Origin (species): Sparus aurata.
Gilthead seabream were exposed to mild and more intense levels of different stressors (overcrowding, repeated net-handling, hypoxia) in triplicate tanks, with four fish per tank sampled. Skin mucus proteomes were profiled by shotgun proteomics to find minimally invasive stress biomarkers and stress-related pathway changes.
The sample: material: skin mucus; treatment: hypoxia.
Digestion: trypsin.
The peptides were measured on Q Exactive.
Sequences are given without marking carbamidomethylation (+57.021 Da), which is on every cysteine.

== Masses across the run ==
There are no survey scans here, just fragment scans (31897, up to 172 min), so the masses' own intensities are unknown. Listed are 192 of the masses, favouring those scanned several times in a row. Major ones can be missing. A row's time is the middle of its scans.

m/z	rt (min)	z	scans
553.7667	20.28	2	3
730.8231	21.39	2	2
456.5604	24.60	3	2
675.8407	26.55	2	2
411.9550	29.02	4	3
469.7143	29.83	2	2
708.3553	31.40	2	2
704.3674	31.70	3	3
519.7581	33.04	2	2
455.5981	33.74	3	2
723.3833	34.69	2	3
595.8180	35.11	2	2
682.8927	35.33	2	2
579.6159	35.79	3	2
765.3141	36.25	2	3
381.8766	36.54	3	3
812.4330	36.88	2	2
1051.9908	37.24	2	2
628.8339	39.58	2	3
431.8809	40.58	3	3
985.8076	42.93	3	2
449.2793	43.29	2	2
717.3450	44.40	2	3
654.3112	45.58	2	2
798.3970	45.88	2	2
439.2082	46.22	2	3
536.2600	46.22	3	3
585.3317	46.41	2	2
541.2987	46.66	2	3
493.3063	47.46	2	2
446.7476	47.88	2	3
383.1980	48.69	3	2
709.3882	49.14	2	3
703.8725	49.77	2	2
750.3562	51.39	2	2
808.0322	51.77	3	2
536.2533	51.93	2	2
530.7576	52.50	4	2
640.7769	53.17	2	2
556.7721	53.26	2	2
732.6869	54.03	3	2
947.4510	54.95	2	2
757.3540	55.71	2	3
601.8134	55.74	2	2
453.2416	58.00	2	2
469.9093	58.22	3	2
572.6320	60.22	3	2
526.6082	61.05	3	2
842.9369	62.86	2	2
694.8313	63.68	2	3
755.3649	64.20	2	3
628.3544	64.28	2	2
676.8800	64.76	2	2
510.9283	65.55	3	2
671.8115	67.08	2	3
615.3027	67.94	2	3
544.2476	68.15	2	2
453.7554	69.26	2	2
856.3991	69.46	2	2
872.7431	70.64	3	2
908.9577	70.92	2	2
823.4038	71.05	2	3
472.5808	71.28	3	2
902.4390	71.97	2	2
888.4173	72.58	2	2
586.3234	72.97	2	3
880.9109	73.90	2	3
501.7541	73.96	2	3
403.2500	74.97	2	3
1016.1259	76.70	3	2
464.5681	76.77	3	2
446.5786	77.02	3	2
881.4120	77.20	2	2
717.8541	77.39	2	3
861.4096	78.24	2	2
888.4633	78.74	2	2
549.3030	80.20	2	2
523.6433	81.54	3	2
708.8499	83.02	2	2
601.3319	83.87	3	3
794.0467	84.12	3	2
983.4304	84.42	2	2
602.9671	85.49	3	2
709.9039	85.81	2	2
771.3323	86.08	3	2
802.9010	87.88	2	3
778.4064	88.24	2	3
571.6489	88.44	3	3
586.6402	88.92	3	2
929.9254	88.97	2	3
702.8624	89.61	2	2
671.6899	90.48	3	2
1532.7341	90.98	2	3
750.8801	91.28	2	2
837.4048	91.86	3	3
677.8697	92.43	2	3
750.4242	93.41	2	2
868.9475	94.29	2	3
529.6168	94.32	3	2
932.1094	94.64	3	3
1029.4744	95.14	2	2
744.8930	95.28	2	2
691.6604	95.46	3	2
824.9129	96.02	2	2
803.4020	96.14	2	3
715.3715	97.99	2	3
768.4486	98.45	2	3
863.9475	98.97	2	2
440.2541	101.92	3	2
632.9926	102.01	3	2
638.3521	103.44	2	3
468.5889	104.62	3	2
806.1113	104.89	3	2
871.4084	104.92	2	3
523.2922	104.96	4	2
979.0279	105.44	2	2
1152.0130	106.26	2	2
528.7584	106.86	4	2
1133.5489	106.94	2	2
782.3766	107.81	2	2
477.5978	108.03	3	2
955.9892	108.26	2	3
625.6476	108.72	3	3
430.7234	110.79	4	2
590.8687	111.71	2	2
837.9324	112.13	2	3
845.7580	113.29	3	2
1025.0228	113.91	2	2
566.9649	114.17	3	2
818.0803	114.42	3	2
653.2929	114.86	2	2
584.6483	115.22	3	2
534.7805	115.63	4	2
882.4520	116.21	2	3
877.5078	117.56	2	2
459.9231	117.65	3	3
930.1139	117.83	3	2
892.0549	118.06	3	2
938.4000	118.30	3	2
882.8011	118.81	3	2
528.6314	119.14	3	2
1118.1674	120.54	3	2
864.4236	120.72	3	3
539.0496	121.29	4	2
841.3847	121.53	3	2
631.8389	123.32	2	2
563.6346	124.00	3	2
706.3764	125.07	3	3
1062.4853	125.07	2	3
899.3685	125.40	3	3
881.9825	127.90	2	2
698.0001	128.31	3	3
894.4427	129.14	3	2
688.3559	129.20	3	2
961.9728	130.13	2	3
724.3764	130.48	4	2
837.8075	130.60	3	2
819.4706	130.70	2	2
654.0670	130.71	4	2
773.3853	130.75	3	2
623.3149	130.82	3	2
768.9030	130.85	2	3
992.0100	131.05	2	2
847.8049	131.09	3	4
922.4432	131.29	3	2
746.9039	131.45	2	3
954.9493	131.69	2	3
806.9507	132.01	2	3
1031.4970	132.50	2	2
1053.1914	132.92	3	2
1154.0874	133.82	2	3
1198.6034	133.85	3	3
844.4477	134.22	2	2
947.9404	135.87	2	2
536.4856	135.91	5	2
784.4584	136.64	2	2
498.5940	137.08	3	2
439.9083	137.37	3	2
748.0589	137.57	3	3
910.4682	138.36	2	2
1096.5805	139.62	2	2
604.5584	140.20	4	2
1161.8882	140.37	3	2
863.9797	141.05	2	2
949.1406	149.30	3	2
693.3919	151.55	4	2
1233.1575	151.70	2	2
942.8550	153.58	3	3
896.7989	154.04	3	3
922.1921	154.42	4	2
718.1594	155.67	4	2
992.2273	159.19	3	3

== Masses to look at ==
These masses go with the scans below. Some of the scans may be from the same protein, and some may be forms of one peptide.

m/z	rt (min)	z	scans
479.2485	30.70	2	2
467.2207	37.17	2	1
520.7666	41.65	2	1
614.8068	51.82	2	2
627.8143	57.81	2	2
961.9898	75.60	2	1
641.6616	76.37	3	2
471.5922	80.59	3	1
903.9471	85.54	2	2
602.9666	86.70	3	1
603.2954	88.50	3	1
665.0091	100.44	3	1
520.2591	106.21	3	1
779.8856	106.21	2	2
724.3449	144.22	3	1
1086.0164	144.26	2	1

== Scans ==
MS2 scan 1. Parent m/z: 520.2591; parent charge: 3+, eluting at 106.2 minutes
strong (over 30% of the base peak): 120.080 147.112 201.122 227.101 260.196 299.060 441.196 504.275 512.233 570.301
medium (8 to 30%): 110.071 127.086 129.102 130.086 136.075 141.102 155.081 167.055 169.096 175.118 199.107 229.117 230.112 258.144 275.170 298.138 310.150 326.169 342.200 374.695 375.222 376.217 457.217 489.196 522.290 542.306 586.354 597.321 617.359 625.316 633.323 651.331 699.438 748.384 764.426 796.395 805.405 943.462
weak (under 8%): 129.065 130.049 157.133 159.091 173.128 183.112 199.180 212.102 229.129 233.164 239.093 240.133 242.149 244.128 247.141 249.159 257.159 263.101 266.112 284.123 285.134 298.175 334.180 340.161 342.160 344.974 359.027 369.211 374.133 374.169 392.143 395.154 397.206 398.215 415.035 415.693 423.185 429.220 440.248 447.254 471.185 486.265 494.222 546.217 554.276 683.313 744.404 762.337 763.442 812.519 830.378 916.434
Top candidate: APEVDIEGPEFDIK
Match confidence: near certain, 99%
Source protein: AHNAK nucleoprotein (AHNAK, A0A671VWS5)
Identified fragments:
y1: 147.11
y2: 260.20
y3: 375.22
y4: 522.29
y5: 651.33
y5²⁺: 326.17
y6: 748.38
y6²⁺: 374.70
y7: 805.41
b2: 169.10
b3: 298.14
b4: 397.21
b5: 512.23
b6: 625.32
y1-H2O: 129.10
y1-NH3: 130.09
y4-H2O: 504.28
y5-H2O: 633.32
y8-H2O: 916.43
b5-H2O: 494.22
a2: 141.10
a4: 369.21
a6: 597.32
int. EGP-H2O: 266.11
int. EGP: 284.12
int. EFD-H2O: 374.13
int. PEF: 374.17
int. EFD: 392.14
int. PEVD: 441.20
int. PEFD: 489.20
int. PEVDI: 554.28
immonium F: 120.08
Another precursor seems to contribute: TAHFLPEFLGATQK (3+, m/z 520.61): y2 275.17, b3 310.15, y3 376.22, y4 447.25, b4 457.22, b5 570.30, y6 617.36, y7 764.43, b7 796.40, b8 943.46

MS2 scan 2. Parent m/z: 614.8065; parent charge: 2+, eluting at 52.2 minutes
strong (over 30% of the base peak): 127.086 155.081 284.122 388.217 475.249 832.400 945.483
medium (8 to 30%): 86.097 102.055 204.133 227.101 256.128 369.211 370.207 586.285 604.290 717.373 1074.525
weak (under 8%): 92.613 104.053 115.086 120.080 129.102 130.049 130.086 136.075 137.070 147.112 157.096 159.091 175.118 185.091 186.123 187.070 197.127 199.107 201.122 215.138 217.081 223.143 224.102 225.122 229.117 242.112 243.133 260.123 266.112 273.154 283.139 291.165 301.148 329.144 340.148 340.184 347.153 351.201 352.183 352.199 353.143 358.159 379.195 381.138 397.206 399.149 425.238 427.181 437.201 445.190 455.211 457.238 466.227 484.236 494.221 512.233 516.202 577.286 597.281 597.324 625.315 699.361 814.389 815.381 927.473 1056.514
Top candidate: GPEIDIESPSGK
Match confidence: near certain, 99%
Source protein: AHNAK nucleoprotein (AHNAK, A0A671VWS5)
Identified fragments:
y1: 147.11
y2: 204.13
y3: 291.17
y4: 388.22
y5: 475.25
y6: 604.29
y7: 717.37
y8: 832.40
y9: 945.48
y10: 1074.53
b2: 155.08
b3: 284.12
b4: 397.21
b5: 512.23
b6: 625.32
y1-H2O: 129.10
y1-NH3: 130.09
y2-H2O: 186.12
y3-H2O: 273.15
y4-H2O: 370.21
y5-H2O: 457.24
y7-H2O: 699.36
y8-H2O: 814.39
y9-H2O: 927.47
y10-H2O: 1056.51
y11-H2O²⁺: 577.29
b2-H2O: 137.07
b3-H2O: 266.11
b4-H2O: 379.20
b5-H2O: 494.22
a2: 127.09
a3: 256.13
a4: 369.21
a5: 484.24
a6: 597.32
int. SP-CO: 157.10
int. SP: 185.09
int. PE-CO: 199.11
int. ID-CO: 201.12
int. EI-CO: 215.14
int. ES: 217.08
int. PSG-H2O: 224.10
int. EI-H2O: 225.12
int. PE: 227.10
int. ID: 229.12
int. PSG: 242.11
int. EI: 243.13
int. SPSG: 329.14
int. EID-H2O: 340.15
int. PEI: 340.18
int. EID: 358.16
int. DIES: 445.19
int. PEID: 455.21
immonium L/I: 86.10
immonium E: 102.06

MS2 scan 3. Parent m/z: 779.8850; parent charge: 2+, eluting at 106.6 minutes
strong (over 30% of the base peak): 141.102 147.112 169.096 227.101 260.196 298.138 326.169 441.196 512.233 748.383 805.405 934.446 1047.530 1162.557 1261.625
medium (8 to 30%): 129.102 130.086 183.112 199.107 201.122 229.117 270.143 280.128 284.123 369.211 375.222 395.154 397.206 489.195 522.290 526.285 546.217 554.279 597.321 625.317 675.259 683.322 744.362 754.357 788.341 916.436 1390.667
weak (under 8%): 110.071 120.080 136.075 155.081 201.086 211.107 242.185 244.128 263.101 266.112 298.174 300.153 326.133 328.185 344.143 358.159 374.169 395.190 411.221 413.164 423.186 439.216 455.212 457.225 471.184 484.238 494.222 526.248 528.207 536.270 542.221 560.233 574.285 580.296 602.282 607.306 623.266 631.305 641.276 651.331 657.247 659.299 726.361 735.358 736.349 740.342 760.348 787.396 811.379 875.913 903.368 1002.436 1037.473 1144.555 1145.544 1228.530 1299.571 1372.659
The same neutral mass as scan 1, at another charge and at about the same time. Shared peaks include that scan's b6, y1, y2, y3, y4, y5, y6 and y7.
Top candidate: APEVDIEGPEFDIK
Match confidence: near certain, 99%
Source protein: AHNAK nucleoprotein (AHNAK, A0A671VWS5)
Identified fragments:
y1: 147.11
y2: 260.20
y3: 375.22
y4: 522.29
y5: 651.33
y6: 748.38
y7: 805.41
y8: 934.45
y9: 1047.53
y10: 1162.56
y11: 1261.63
y12: 1390.67
y13²⁺: 744.36
b2: 169.10
b3: 298.14
b4: 397.21
b5: 512.23
b6: 625.32
b7: 754.36
b8: 811.38
b10: 1037.47
b12: 1299.57
y1-H2O: 129.10
y1-NH3: 130.09
y2-H2O: 242.19
y7-H2O: 787.40
y8-H2O: 916.44
y10-H2O: 1144.56
y12-H2O: 1372.66
y13-H2O²⁺: 735.36
b3-H2O: 280.13
b5-H2O: 494.22
b6-H2O: 607.31
b7-H2O: 736.35
a2: 141.10
a3: 270.14
a4: 369.21
a5: 484.24
a6: 597.32
a7: 726.36
int. GP: 155.08
int. PE-CO: 199.11
int. EV-CO: 201.12
int. EV-H2O: 211.11
int. PE: 227.10
int. EV: 229.12
int. FD: 263.10
int. EGP-H2O: 266.11
int. EGP: 284.12
int. IEG: 300.15
int. EVD-H2O: 326.13
int. PEV: 326.17
int. VDI: 328.19
int. EVD: 344.14
int. DIE: 358.16
int. PEF: 374.17
int. EGPE: 413.16
int. PEVD: 441.20
int. EVDI: 457.23
int. PEFD: 489.20
int. PEVDI: 554.28
int. PEFDI: 602.28
int. PEVDIE: 683.32
immonium F: 120.08

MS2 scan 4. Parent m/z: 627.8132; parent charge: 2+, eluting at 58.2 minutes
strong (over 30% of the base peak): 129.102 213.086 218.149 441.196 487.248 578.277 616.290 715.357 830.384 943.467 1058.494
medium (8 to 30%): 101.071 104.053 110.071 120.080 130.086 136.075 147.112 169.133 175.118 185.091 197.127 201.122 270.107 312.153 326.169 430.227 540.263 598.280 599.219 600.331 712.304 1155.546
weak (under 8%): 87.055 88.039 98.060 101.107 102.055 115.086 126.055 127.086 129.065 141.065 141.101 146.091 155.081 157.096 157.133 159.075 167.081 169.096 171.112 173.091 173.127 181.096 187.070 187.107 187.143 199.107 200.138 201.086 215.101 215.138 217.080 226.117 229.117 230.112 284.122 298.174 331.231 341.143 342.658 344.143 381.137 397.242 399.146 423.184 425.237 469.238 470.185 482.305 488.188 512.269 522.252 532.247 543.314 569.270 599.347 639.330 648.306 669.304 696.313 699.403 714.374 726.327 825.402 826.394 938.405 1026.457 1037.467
Top candidate: VPDIDVEGPDAK
Match confidence: near certain, 99%
Source protein: AHNAK nucleoprotein (AHNAK, A0A671VWS5)
Identified fragments:
y1: 147.11
y2: 218.15
y4: 430.23
y5: 487.25
y6: 616.29
y7: 715.36
y8: 830.38
y9: 943.47
y10: 1058.49
y11: 1155.55
y11²⁺: 578.28
b2: 197.13
b3: 312.15
b4: 425.24
b5: 540.26
b6: 639.33
b8: 825.40
b10: 1037.47
y1-H2O: 129.10
y1-NH3: 130.09
y2-H2O: 200.14
y2-NH3: 201.12
y5-H2O: 469.24
y6-H2O: 598.28
y11-H2O²⁺: 569.27
b5-H2O: 522.25
a2: 169.13
a4: 397.24
a5: 512.27
int. GP-CO: 127.09
int. GP: 155.08
int. EG-CO: 159.08
int. PD-CO: 185.09
int. EG: 187.07
int. DV-CO: 187.11
int. PD: 213.09
int. DV: 215.10
int. DI: 229.12
int. GPD: 270.11
int. EGP: 284.12
int. PDI: 326.17
int. GPDA: 341.14
int. DID: 344.14
int. EGPD: 399.15
int. PDID: 441.20
int. PDIDVE: 669.30
immonium D: 88.04
immonium K: 101.11
immonium E: 102.06

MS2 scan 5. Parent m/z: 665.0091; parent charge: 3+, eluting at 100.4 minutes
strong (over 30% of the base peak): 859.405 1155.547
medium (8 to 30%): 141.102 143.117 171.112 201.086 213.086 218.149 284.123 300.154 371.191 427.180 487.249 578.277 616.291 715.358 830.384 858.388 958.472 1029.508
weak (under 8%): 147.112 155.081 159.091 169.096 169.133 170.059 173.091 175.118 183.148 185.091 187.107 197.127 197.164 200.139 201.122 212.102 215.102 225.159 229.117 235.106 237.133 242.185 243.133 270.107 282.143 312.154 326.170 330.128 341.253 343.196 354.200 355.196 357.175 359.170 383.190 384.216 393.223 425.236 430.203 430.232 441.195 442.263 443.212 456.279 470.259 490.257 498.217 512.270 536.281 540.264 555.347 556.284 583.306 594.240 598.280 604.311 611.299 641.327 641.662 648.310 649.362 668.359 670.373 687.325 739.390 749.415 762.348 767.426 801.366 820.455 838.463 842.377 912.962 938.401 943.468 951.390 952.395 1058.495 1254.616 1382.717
Compared with scan 4, the neutral mass is about 738.39 Da heavier. The peaks in common include scan 4's y5, y6, y7, y8, y9, y10, y11 and y11²⁺.
Top candidate: APDVDIKVPDIDVEGPDAK
Match confidence: near certain, 99%
Source protein: AHNAK nucleoprotein (AHNAK, A0A671VWS5)
Identified fragments:
y1: 147.11
y2: 218.15
y4: 430.23
y5: 487.25
y6: 616.29
y7: 715.36
y8: 830.38
y9: 943.47
y10: 1058.50
y11: 1155.55
y11²⁺: 578.28
y12: 1254.62
y13: 1382.72
y17²⁺: 912.96
y18³⁺: 641.33
b2: 169.10
b3: 284.12
b4: 383.19
b5: 498.22
b6: 611.30
b7: 739.39
b8: 838.46
y2-H2O: 200.14
y2-NH3: 201.12
y6-H2O: 598.28
b8-H2O: 820.46
a2: 141.10
a4: 355.20
a6: 583.31
int. GPD: 270.11
int. PDV: 312.15
int. PDI: 326.17
int. DVD: 330.13
int. IKV: 341.25
int. VPDI: 425.24
int. PDVD: 427.18
int. PDID: 441.20
int. DVDI: 443.21
int. VDIK: 456.28
int. PDVDI: 540.26
int. PDVDIK: 668.36
y18³⁺ isotope: 641.66

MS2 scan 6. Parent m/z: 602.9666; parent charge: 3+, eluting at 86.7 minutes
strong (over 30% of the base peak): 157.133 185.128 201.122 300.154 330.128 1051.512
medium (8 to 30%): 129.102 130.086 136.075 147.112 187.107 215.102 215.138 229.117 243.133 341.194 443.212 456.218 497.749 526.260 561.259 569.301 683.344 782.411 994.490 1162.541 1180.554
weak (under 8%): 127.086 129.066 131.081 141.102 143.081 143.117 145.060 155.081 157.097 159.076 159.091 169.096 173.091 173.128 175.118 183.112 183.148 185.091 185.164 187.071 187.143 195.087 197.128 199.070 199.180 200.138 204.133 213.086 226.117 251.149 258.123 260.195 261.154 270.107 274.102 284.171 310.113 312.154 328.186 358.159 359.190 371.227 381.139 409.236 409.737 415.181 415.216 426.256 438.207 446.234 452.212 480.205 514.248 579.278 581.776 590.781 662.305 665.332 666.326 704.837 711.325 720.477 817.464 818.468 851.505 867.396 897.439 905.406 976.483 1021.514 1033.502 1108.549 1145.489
Top candidate: AIDVDIEGPDVNIDGHK
Match confidence: near certain, 99%
Source protein: AHNAK nucleoprotein (AHNAK, A0A671VWS5)
Identified fragments:
y1: 147.11
y2: 284.17
y3: 341.19
y4: 456.22
y5: 569.30
y6: 683.34
y7: 782.41
y8: 897.44
y9: 994.49
y9²⁺: 497.75
y10: 1051.51
y10²⁺: 526.26
y11: 1180.55
y11²⁺: 590.78
y13²⁺: 704.84
b2: 185.13
b3: 300.15
b5: 514.25
y1-H2O: 129.10
y1-NH3: 130.09
y4-H2O: 438.21
y6-H2O: 665.33
y9-H2O: 976.48
y10-H2O: 1033.50
y11-H2O: 1162.54
y11-H2O²⁺: 581.78
a2: 157.13
int. GP-CO: 127.09
int. GP: 155.08
int. EG-CO: 159.08
int. PD-CO: 185.09
int. EG: 187.07
int. DV-CO: 187.11
int. GH: 195.09
int. ID-CO: 201.12
int. PD: 213.09
int. DV: 215.10
int. IE-CO: 215.14
int. ID: 229.12
int. IE: 243.13
int. GPD: 270.11
int. DGH: 310.11
int. PDV: 312.15
int. IDV: 328.19
int. DVD: 330.13
int. DIE: 358.16
int. DIEG: 415.18
int. IDVD: 443.21

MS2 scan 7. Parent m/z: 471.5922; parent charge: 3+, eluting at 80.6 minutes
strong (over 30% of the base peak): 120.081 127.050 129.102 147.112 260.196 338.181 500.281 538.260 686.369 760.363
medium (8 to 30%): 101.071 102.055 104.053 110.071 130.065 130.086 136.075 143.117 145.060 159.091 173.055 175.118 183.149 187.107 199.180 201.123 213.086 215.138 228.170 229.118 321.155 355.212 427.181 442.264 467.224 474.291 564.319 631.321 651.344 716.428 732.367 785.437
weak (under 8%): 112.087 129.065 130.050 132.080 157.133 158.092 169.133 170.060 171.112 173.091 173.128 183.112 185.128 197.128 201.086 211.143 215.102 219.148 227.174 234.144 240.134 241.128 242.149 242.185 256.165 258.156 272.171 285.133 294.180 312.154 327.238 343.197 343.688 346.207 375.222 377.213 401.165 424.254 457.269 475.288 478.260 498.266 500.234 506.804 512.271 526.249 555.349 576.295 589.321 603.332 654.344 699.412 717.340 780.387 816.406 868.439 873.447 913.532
Top candidate: GDIDVKVPDVDIK
Match confidence: near certain, 99%
Source protein: AHNAK nucleoprotein (AHNAK, A0A671VWS5)
Identified fragments:
y1: 147.11
y2: 260.20
y3: 375.22
y4: 474.29
y5: 589.32
y6: 686.37
y6²⁺: 343.69
y7: 785.44
y8: 913.53
y8²⁺: 457.27
y9²⁺: 506.80
y10²⁺: 564.32
b2: 173.06
b4: 401.17
b5: 500.23
y1-H2O: 129.10
y1-NH3: 130.09
y2-H2O: 242.19
a2: 145.06
int. VPD: 312.15
int. VKV: 327.24
int. DVK: 343.20
int. PDVD: 427.18
int. DVKV: 442.26
Another precursor seems to contribute: TRLEMEIAEYR (3+, m/z 470.91): y1 175.12, b2 258.16, y2 338.18, y3 467.22, b4 500.28, y4 538.26, b5 631.32, y5 651.34, b6 760.36, y6 780.39, b7 873.45

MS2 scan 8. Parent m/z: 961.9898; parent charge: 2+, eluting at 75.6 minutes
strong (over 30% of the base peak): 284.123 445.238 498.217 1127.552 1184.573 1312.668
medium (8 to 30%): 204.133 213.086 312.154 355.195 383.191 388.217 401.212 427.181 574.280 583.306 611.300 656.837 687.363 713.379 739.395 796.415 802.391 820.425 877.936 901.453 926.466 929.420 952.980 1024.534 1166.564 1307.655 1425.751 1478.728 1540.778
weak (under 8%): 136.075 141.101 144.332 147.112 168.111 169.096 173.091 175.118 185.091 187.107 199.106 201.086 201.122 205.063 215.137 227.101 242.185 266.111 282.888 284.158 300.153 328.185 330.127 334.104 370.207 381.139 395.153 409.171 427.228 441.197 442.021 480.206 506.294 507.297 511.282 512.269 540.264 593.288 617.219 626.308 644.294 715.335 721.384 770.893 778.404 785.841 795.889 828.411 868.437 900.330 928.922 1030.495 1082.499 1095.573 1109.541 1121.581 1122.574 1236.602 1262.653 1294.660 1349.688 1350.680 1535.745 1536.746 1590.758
Top candidate: APDVDIKGPEVDIEGPSGK
Match confidence: near certain, 99%
Source protein: AHNAK nucleoprotein (AHNAK, A0A671VWS5)
Identified fragments:
y1: 147.11
y2: 204.13
y4: 388.22
y5: 445.24
y6: 574.28
y7: 687.36
y8: 802.39
y9: 901.45
y10: 1030.50
y11: 1127.55
y12: 1184.57
y13: 1312.67
y13²⁺: 656.84
y14: 1425.75
y14²⁺: 713.38
y15: 1540.78
y15²⁺: 770.89
y16²⁺: 820.43
y17²⁺: 877.94
y18²⁺: 926.47
b2: 169.10
b3: 284.12
b4: 383.19
b5: 498.22
b6: 611.30
b7: 739.40
b8: 796.42
b11: 1121.58
b12: 1236.60
b13: 1349.69
b14: 1478.73
b15: 1535.75
y2-NH3: 187.11
y4-H2O: 370.21
y5-H2O: 427.23
y11-H2O: 1109.54
y12-H2O: 1166.56
y13-H2O: 1294.66
b3-H2O: 266.11
b5-H2O: 480.21
b6-H2O: 593.29
b7-H2O: 721.38
b8-H2O: 778.40
a2: 141.10
a4: 355.20
a6: 583.31
precursor-H2O²⁺: 952.98
int. PS: 185.09
int. PE-CO: 199.11
int. PD: 213.09
int. PE: 227.10
int. IK: 242.19
int. IEG: 300.15
int. PDV: 312.15
int. VDI: 328.19
int. DVD: 330.13
int. PDVD: 427.18
int. PEVD: 441.20
int. PDVDI: 540.26
b11 isotope: 1122.57
b13 isotope: 1350.68
b15 isotope: 1536.75

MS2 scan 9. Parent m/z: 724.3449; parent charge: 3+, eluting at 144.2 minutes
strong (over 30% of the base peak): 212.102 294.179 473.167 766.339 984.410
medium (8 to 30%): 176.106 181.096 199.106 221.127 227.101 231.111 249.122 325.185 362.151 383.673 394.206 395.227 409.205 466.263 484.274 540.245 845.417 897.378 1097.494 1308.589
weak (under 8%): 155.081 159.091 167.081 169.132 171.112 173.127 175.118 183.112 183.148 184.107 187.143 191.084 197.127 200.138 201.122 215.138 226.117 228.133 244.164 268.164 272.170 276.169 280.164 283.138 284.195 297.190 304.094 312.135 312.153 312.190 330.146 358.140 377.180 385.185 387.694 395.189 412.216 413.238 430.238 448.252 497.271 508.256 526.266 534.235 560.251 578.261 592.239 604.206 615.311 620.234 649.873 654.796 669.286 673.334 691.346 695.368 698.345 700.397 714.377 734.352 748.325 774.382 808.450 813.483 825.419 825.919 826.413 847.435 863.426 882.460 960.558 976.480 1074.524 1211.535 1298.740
Top candidate: FTMPTITAPNISMPEMDFK
Match confidence: near certain, 99%
Source protein: AHNAK nucleoprotein (AHNAK, A0A671VWS5)
Identified fragments:
y2: 294.18
y3: 409.21
y4: 540.25
y5: 669.29
y6: 766.34
y6²⁺: 383.67
y7: 897.38
y8: 984.41
y9: 1097.49
y10: 1211.54
y11: 1308.59
y11²⁺: 654.80
b2: 249.12
b5: 578.26
b6: 691.35
b8: 863.43
b10: 1074.52
y2-H2O: 276.17
y6-H2O: 748.33
b2-H2O: 231.11
b3-H2O: 362.15
b5-H2O: 560.25
b6-H2O: 673.33
b7-H2O: 774.38
b8-H2O: 845.42
a2: 221.13
int. PT-CO: 171.11
int. IS-CO: 173.13
int. PT-H2O: 181.10
int. IS-H2O: 183.11
int. PN-CO: 184.11
int. TI-CO: 187.14
int. TI-H2O: 197.13
int. PT: 199.11
int. NI-CO: 200.14
int. IS: 201.12
int. PN: 212.10
int. TI: 215.14
int. PE: 227.10
int. NI: 228.13
int. APN: 283.14
int. TMP-H2O: 312.14
int. PTI: 312.19
int. PNI: 325.19
int. TMP: 330.15
int. MPE: 358.14
int. PNIS: 412.22
int. PTIT: 413.24
int. PEMD: 473.17
int. PTITA: 484.27
int. PEMDF: 620.23

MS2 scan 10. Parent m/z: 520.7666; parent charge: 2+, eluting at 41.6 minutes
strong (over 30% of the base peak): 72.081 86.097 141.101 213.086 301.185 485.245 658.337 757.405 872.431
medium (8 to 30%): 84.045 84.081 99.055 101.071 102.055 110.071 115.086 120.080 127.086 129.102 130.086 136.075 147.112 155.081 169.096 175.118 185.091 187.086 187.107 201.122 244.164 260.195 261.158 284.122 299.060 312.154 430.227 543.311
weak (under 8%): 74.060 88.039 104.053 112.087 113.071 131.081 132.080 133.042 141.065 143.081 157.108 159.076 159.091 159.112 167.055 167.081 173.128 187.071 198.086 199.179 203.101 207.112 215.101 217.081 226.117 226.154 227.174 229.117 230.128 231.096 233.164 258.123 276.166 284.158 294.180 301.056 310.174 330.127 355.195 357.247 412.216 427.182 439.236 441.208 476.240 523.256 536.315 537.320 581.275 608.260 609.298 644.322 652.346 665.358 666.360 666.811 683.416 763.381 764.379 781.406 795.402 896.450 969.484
Top candidate: APDVDIEGPK
Match confidence: near certain, 99%
Source protein: AHNAK nucleoprotein (AHNAK, A0A671VWS5)
Identified fragments:
y1: 147.11
y2: 244.16
y3: 301.19
y4: 430.23
y5: 543.31
y6: 658.34
y7: 757.41
y8: 872.43
y9: 969.48
y9²⁺: 485.25
b2: 169.10
b3: 284.12
y1-H2O: 129.10
y1-NH3: 130.09
y2-H2O: 226.15
y3-NH3: 284.16
y4-H2O: 412.22
y9-H2O²⁺: 476.24
a2: 141.10
int. GP-CO: 127.09
int. GP: 155.08
int. EG-CO: 159.08
int. PD-CO: 185.09
int. EG: 187.07
int. DV-CO: 187.11
int. DI-CO: 201.12
int. PD: 213.09
int. DV: 215.10
int. DI: 229.12
int. PDV: 312.15
int. DVD: 330.13
int. PDVD: 427.18
immonium V: 72.08
immonium E-H2O: 84.05
immonium K-NH3: 84.08
immonium L/I: 86.10
immonium D: 88.04
immonium E: 102.06

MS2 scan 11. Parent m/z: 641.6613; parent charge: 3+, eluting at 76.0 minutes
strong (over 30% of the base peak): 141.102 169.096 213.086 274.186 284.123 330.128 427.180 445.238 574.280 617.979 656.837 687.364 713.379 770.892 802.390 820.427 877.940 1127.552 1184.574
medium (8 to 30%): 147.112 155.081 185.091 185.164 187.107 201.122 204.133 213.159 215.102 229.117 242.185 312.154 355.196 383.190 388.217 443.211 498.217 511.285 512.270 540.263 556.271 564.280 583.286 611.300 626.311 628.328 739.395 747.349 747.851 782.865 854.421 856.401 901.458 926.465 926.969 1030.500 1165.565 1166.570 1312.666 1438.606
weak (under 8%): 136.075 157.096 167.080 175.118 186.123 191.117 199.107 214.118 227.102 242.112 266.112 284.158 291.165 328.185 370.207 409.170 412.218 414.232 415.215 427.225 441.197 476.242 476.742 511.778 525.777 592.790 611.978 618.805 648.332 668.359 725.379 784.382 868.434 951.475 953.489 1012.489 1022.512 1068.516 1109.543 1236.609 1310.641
Same neutral mass as scan 8, in a different charge state and at about the same time. Shared peaks include scan 8's y12, y13, y13²⁺, y14²⁺, y15²⁺, y16²⁺, y17²⁺ and y18²⁺.
Top candidate: APDVDIKGPEVDIEGPSGK
Match confidence: near certain, 99%
Source protein: AHNAK nucleoprotein (AHNAK, A0A671VWS5)
Identified fragments:
y1: 147.11
y2: 204.13
y3: 291.17
y4: 388.22
y5: 445.24
y6: 574.28
y7: 687.36
y8: 802.39
y9: 901.46
y10: 1030.50
y11: 1127.55
y11²⁺: 564.28
y12: 1184.57
y12²⁺: 592.79
y13: 1312.67
y13²⁺: 656.84
y14²⁺: 713.38
y15²⁺: 770.89
y16²⁺: 820.43
y17²⁺: 877.94
y18²⁺: 926.47
y18³⁺: 617.98
b2: 169.10
b3: 284.12
b4: 383.19
b5: 498.22
b6: 611.30
b7: 739.40
b10: 1022.51
b12: 1236.61
b12²⁺: 618.81
y2-H2O: 186.12
y2-NH3: 187.11
y4-H2O: 370.21
y5-H2O: 427.23
y5-H2O²⁺: 214.12
y6-H2O: 556.27
y8-H2O: 784.38
y10-H2O: 1012.49
y11-H2O: 1109.54
y12-H2O: 1166.57
b3-H2O: 266.11
a2: 141.10
a4: 355.20
int. GP: 155.08
int. PS-CO: 157.10
int. PS-H2O: 167.08
int. PS: 185.09
int. PE-CO: 199.11
int. DI-CO: 201.12
int. PD: 213.09
int. DV: 215.10
int. PE: 227.10
int. DI: 229.12
int. GPS: 242.11
int. IK: 242.19
int. PDV: 312.15
int. VDI: 328.19
int. DVD: 330.13
int. KGPE: 412.22
int. DIKG: 414.23
int. PDVD: 427.18
int. PEVD: 441.20
int. DVDI: 443.21
int. PDVDI: 540.26
int. PDVDIK: 668.36
y18²⁺ isotope: 926.97

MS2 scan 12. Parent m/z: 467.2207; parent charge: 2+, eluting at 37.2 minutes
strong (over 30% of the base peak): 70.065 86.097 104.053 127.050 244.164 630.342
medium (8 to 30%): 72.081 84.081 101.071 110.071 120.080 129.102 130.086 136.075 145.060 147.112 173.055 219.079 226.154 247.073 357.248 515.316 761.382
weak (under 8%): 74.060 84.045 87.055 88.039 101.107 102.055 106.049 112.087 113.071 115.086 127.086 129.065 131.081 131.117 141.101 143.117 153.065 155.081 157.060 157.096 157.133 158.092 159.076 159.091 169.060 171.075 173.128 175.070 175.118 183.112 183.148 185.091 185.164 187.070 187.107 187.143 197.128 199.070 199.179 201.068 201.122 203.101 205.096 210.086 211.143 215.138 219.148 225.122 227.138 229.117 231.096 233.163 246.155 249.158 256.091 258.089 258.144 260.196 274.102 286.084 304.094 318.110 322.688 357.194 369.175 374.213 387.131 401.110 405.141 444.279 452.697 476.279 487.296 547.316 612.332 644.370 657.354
Top candidate: GDMDASLPK
Match confidence: near certain, 99%
Source protein: AHNAK nucleoprotein (AHNAK, A0A671VWS5)
Identified fragments:
y1: 147.11
y2: 244.16
y3: 357.25
y4: 444.28
y5: 515.32
y6: 630.34
y7: 761.38
b2: 173.06
b3: 304.09
y1-H2O: 129.10
y1-NH3: 130.09
y2-H2O: 226.15
y2-NH3: 227.14
y5-H2O²⁺: 249.16
y6-H2O: 612.33
b3-H2O: 286.08
b4-H2O: 401.11
a2: 145.06
int. AS-CO: 131.08
int. AS: 159.08
int. SL-CO: 173.13
int. SL-H2O: 183.11
int. LP-CO: 183.15
int. DA: 187.07
int. SL: 201.12
int. LP: 211.14
int. DM-CO: 219.08
int. DM: 247.07
int. DAS-H2O: 256.09
int. DAS: 274.10
int. MDA: 318.11
int. MDAS: 405.14
immonium P: 70.07
immonium K-NH3: 84.08
immonium L/I: 86.10
immonium D: 88.04
immonium K: 101.11
immonium M: 104.05

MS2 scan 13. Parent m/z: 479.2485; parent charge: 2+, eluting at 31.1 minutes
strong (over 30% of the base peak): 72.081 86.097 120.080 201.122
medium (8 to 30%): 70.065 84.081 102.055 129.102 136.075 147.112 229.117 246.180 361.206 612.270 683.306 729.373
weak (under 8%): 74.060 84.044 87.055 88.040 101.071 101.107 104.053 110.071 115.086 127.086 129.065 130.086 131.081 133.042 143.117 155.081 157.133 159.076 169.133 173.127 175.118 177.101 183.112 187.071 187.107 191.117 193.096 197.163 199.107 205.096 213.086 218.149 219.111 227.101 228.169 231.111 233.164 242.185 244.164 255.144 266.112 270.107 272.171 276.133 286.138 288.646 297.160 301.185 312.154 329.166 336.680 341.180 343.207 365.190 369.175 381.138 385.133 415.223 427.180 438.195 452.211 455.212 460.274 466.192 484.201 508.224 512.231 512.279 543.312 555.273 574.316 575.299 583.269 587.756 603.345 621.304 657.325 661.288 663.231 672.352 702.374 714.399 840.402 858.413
Top candidate: VEGPDVDVK
Match confidence: near certain, 99%
Source protein: AHNAK nucleoprotein (AHNAK, A0A671VWS5)
Identified fragments:
y1: 147.11
y2: 246.18
y3: 361.21
y4: 460.27
y5: 575.30
y6: 672.35
y6²⁺: 336.68
y7: 729.37
y7²⁺: 365.19
y8: 858.41
b2: 229.12
b3: 286.14
y1-H2O: 129.10
y1-NH3: 130.09
y2-H2O: 228.17
y8-H2O: 840.40
a2: 201.12
int. GP-CO: 127.09
int. GP: 155.08
int. EG-CO: 159.08
int. EG: 187.07
int. PD: 213.09
int. GPD: 270.11
int. PDV: 312.15
int. GPDV: 369.18
int. PDVD: 427.18
immonium P: 70.07
immonium V: 72.08
immonium E-H2O: 84.04
immonium K-NH3: 84.08
immonium D: 88.04
immonium K: 101.11
immonium E: 102.06

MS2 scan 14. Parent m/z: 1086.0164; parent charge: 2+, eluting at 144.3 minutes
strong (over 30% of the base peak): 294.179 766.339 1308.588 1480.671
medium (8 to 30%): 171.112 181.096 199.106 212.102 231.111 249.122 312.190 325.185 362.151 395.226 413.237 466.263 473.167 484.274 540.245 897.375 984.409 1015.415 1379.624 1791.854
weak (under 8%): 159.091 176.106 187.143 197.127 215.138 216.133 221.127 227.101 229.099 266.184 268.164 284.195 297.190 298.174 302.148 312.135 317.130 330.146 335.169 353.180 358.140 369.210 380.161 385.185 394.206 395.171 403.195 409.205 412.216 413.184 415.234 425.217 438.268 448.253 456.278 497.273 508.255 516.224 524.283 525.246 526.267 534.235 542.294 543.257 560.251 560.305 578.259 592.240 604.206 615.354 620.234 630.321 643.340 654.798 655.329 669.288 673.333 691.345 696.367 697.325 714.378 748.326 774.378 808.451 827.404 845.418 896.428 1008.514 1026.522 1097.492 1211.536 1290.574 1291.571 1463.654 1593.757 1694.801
The same neutral mass as scan 9, at another charge and at about the same time. Shared peaks include that scan's y5, y6, y7, y8, y9, y10, y11 and y11²⁺.
Top candidate: FTMPTITAPNISMPEMDFK
Match confidence: near certain, 99%
Source protein: AHNAK nucleoprotein (AHNAK, A0A671VWS5)
Identified fragments:
y2: 294.18
y3: 409.21
y4: 540.25
y5: 669.29
y6: 766.34
y7: 897.38
y8: 984.41
y9: 1097.49
y10: 1211.54
y11: 1308.59
y11²⁺: 654.80
y12: 1379.62
y13: 1480.67
y14: 1593.76
y15: 1694.80
y16: 1791.85
y16²⁺: 896.43
b2: 249.12
b3: 380.16
b5: 578.26
b6: 691.35
y6-H2O: 748.33
y11-H2O: 1290.57
y11-NH3: 1291.57
y13-NH3: 1463.65
b2-H2O: 231.11
b3-H2O: 362.15
b5-H2O: 560.25
b6-H2O: 673.33
b7-H2O: 774.38
b8-H2O: 845.42
a2: 221.13
int. PT-CO: 171.11
int. PT-H2O: 181.10
int. TI-CO: 187.14
int. TI-H2O: 197.13
int. PT: 199.11
int. PN: 212.10
int. TI: 215.14
int. PE: 227.10
int. MP: 229.10
int. TMP-H2O: 312.14
int. PTI: 312.19
int. PNI: 325.19
int. TMP: 330.15
int. MPE: 358.14
int. PNIS: 412.22
int. PTIT: 413.24
int. PEMD: 473.17
int. PTITA: 484.27
int. PNISM: 543.26
int. PEMDF: 620.23

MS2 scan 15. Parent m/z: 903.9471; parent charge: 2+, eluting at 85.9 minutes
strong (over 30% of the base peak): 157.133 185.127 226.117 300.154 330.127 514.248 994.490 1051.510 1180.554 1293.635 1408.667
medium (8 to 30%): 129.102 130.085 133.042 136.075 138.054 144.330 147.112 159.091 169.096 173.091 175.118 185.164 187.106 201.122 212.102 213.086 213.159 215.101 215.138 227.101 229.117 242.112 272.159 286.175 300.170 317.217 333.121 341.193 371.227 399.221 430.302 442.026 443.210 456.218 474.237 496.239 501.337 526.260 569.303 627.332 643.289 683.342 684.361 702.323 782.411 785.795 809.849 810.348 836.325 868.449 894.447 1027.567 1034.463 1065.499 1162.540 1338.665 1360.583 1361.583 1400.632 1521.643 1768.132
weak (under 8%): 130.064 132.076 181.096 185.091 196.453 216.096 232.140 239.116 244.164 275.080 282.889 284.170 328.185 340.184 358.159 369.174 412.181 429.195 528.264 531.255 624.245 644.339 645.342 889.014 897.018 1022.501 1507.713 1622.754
Same neutral mass as scan 6, at another charge. Recurring here: scan 6's y4, y5, y6, y7, y9, y10, y10²⁺ and y11.
Top candidate: AIDVDIEGPDVNIDGHK
Match confidence: near certain, 99%
Source protein: AHNAK nucleoprotein (AHNAK, A0A671VWS5)
Identified fragments:
y1: 147.11
y2: 284.17
y3: 341.19
y4: 456.22
y5: 569.30
y6: 683.34
y7: 782.41
y9: 994.49
y10: 1051.51
y10²⁺: 526.26
y11: 1180.55
y12: 1293.64
y13: 1408.67
y15: 1622.75
b2: 185.13
b3: 300.15
b4: 399.22
b5: 514.25
b6: 627.33
y1-H2O: 129.10
y1-NH3: 130.09
y11-H2O: 1162.54
b5-H2O: 496.24
a2: 157.13
a3: 272.16
a4: 371.23
int. PD-CO: 185.09
int. DV-CO: 187.11
int. ID-CO: 201.12
int. PD: 213.09
int. DV: 215.10
int. ID: 229.12
int. IDV: 328.19
int. DVD: 330.13
int. DIE: 358.16
int. GPDV: 369.17
int. IDVD: 443.21

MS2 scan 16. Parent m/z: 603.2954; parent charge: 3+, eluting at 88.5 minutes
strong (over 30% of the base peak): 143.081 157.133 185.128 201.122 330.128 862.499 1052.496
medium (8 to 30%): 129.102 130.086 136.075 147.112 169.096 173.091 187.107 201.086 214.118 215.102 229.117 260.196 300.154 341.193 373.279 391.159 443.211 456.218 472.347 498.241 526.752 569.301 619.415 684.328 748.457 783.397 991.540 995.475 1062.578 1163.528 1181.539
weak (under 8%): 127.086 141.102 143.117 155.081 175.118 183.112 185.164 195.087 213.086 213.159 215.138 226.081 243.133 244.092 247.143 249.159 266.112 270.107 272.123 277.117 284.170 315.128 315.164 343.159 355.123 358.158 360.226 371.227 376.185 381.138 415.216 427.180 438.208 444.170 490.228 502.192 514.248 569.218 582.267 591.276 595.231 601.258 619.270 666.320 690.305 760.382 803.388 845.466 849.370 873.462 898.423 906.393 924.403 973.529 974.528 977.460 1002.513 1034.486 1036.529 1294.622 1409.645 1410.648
Top candidate: AIDVDIEGPDVDIDGHK
Match confidence: near certain, 99%
Source protein: AHNAK nucleoprotein (AHNAK, A0A671VWS5)
Identified fragments:
y1: 147.11
y2: 284.17
y3: 341.19
y4: 456.22
y5: 569.30
y6: 684.33
y7: 783.40
y8: 898.42
y9: 995.48
y9²⁺: 498.24
y10: 1052.50
y10²⁺: 526.75
y11: 1181.54
y11²⁺: 591.28
y12: 1294.62
y13: 1409.65
b2: 185.13
b3: 300.15
b5: 514.25
y1-H2O: 129.10
y1-NH3: 130.09
y4-H2O: 438.21
y6-H2O: 666.32
y9-H2O: 977.46
y10-H2O: 1034.49
y11-H2O: 1163.53
y11-H2O²⁺: 582.27
a2: 157.13
int. GPD: 270.11
int. DVD: 330.13
int. DIE: 358.16
int. PDVD: 427.18
int. IDVD: 443.21
y13 isotope: 1410.65
Another precursor seems to contribute: AAAENEFVLLK (2+, m/z 602.83): b2 143.08, b3 214.12, y2 260.20, b4 343.16, y3 373.28, y4 472.35, y5 619.42, y6 748.46, y7 862.50, y8 991.54, y9 1062.58

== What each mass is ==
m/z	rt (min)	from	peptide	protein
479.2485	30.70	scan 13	VEGPDVDVK	AHNAK
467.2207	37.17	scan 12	GDMDASLPK	AHNAK
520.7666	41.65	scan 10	APDVDIEGPK	AHNAK
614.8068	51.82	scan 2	GPEIDIESPSGK	AHNAK
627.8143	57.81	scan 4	VPDIDVEGPDAK	AHNAK
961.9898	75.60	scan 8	APDVDIKGPEVDIEGPSGK	AHNAK
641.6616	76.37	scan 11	APDVDIKGPEVDIEGPSGK	AHNAK
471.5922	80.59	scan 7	GDIDVKVPDVDIK	AHNAK
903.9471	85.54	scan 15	AIDVDIEGPDVNIDGHK	AHNAK
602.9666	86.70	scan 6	AIDVDIEGPDVNIDGHK	AHNAK
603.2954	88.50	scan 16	AIDVDIEGPDVDIDGHK	AHNAK
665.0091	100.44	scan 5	APDVDIKVPDIDVEGPDAK	AHNAK
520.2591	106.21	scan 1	APEVDIEGPEFDIK	AHNAK
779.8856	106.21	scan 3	APEVDIEGPEFDIK	AHNAK
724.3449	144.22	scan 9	FTMPTITAPNISMPEMDFK	AHNAK
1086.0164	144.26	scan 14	FTMPTITAPNISMPEMDFK	AHNAK

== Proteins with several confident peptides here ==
- Scans 1, 2, 3, 4, 5, 6, 7, 8, 9, 10, 11, 12, 13, 14, 15 and 16: 12 peptides of AHNAK nucleoprotein (AHNAK, A0A671VWS5). These scans cover residues 1039-1057, 1184-1192, 1253-1262, 1282-1290, 1300-1318, 1603-1619, 1960-1976, 2246-2270, 2317-2330 and 2847-2865 of its 6582 residues.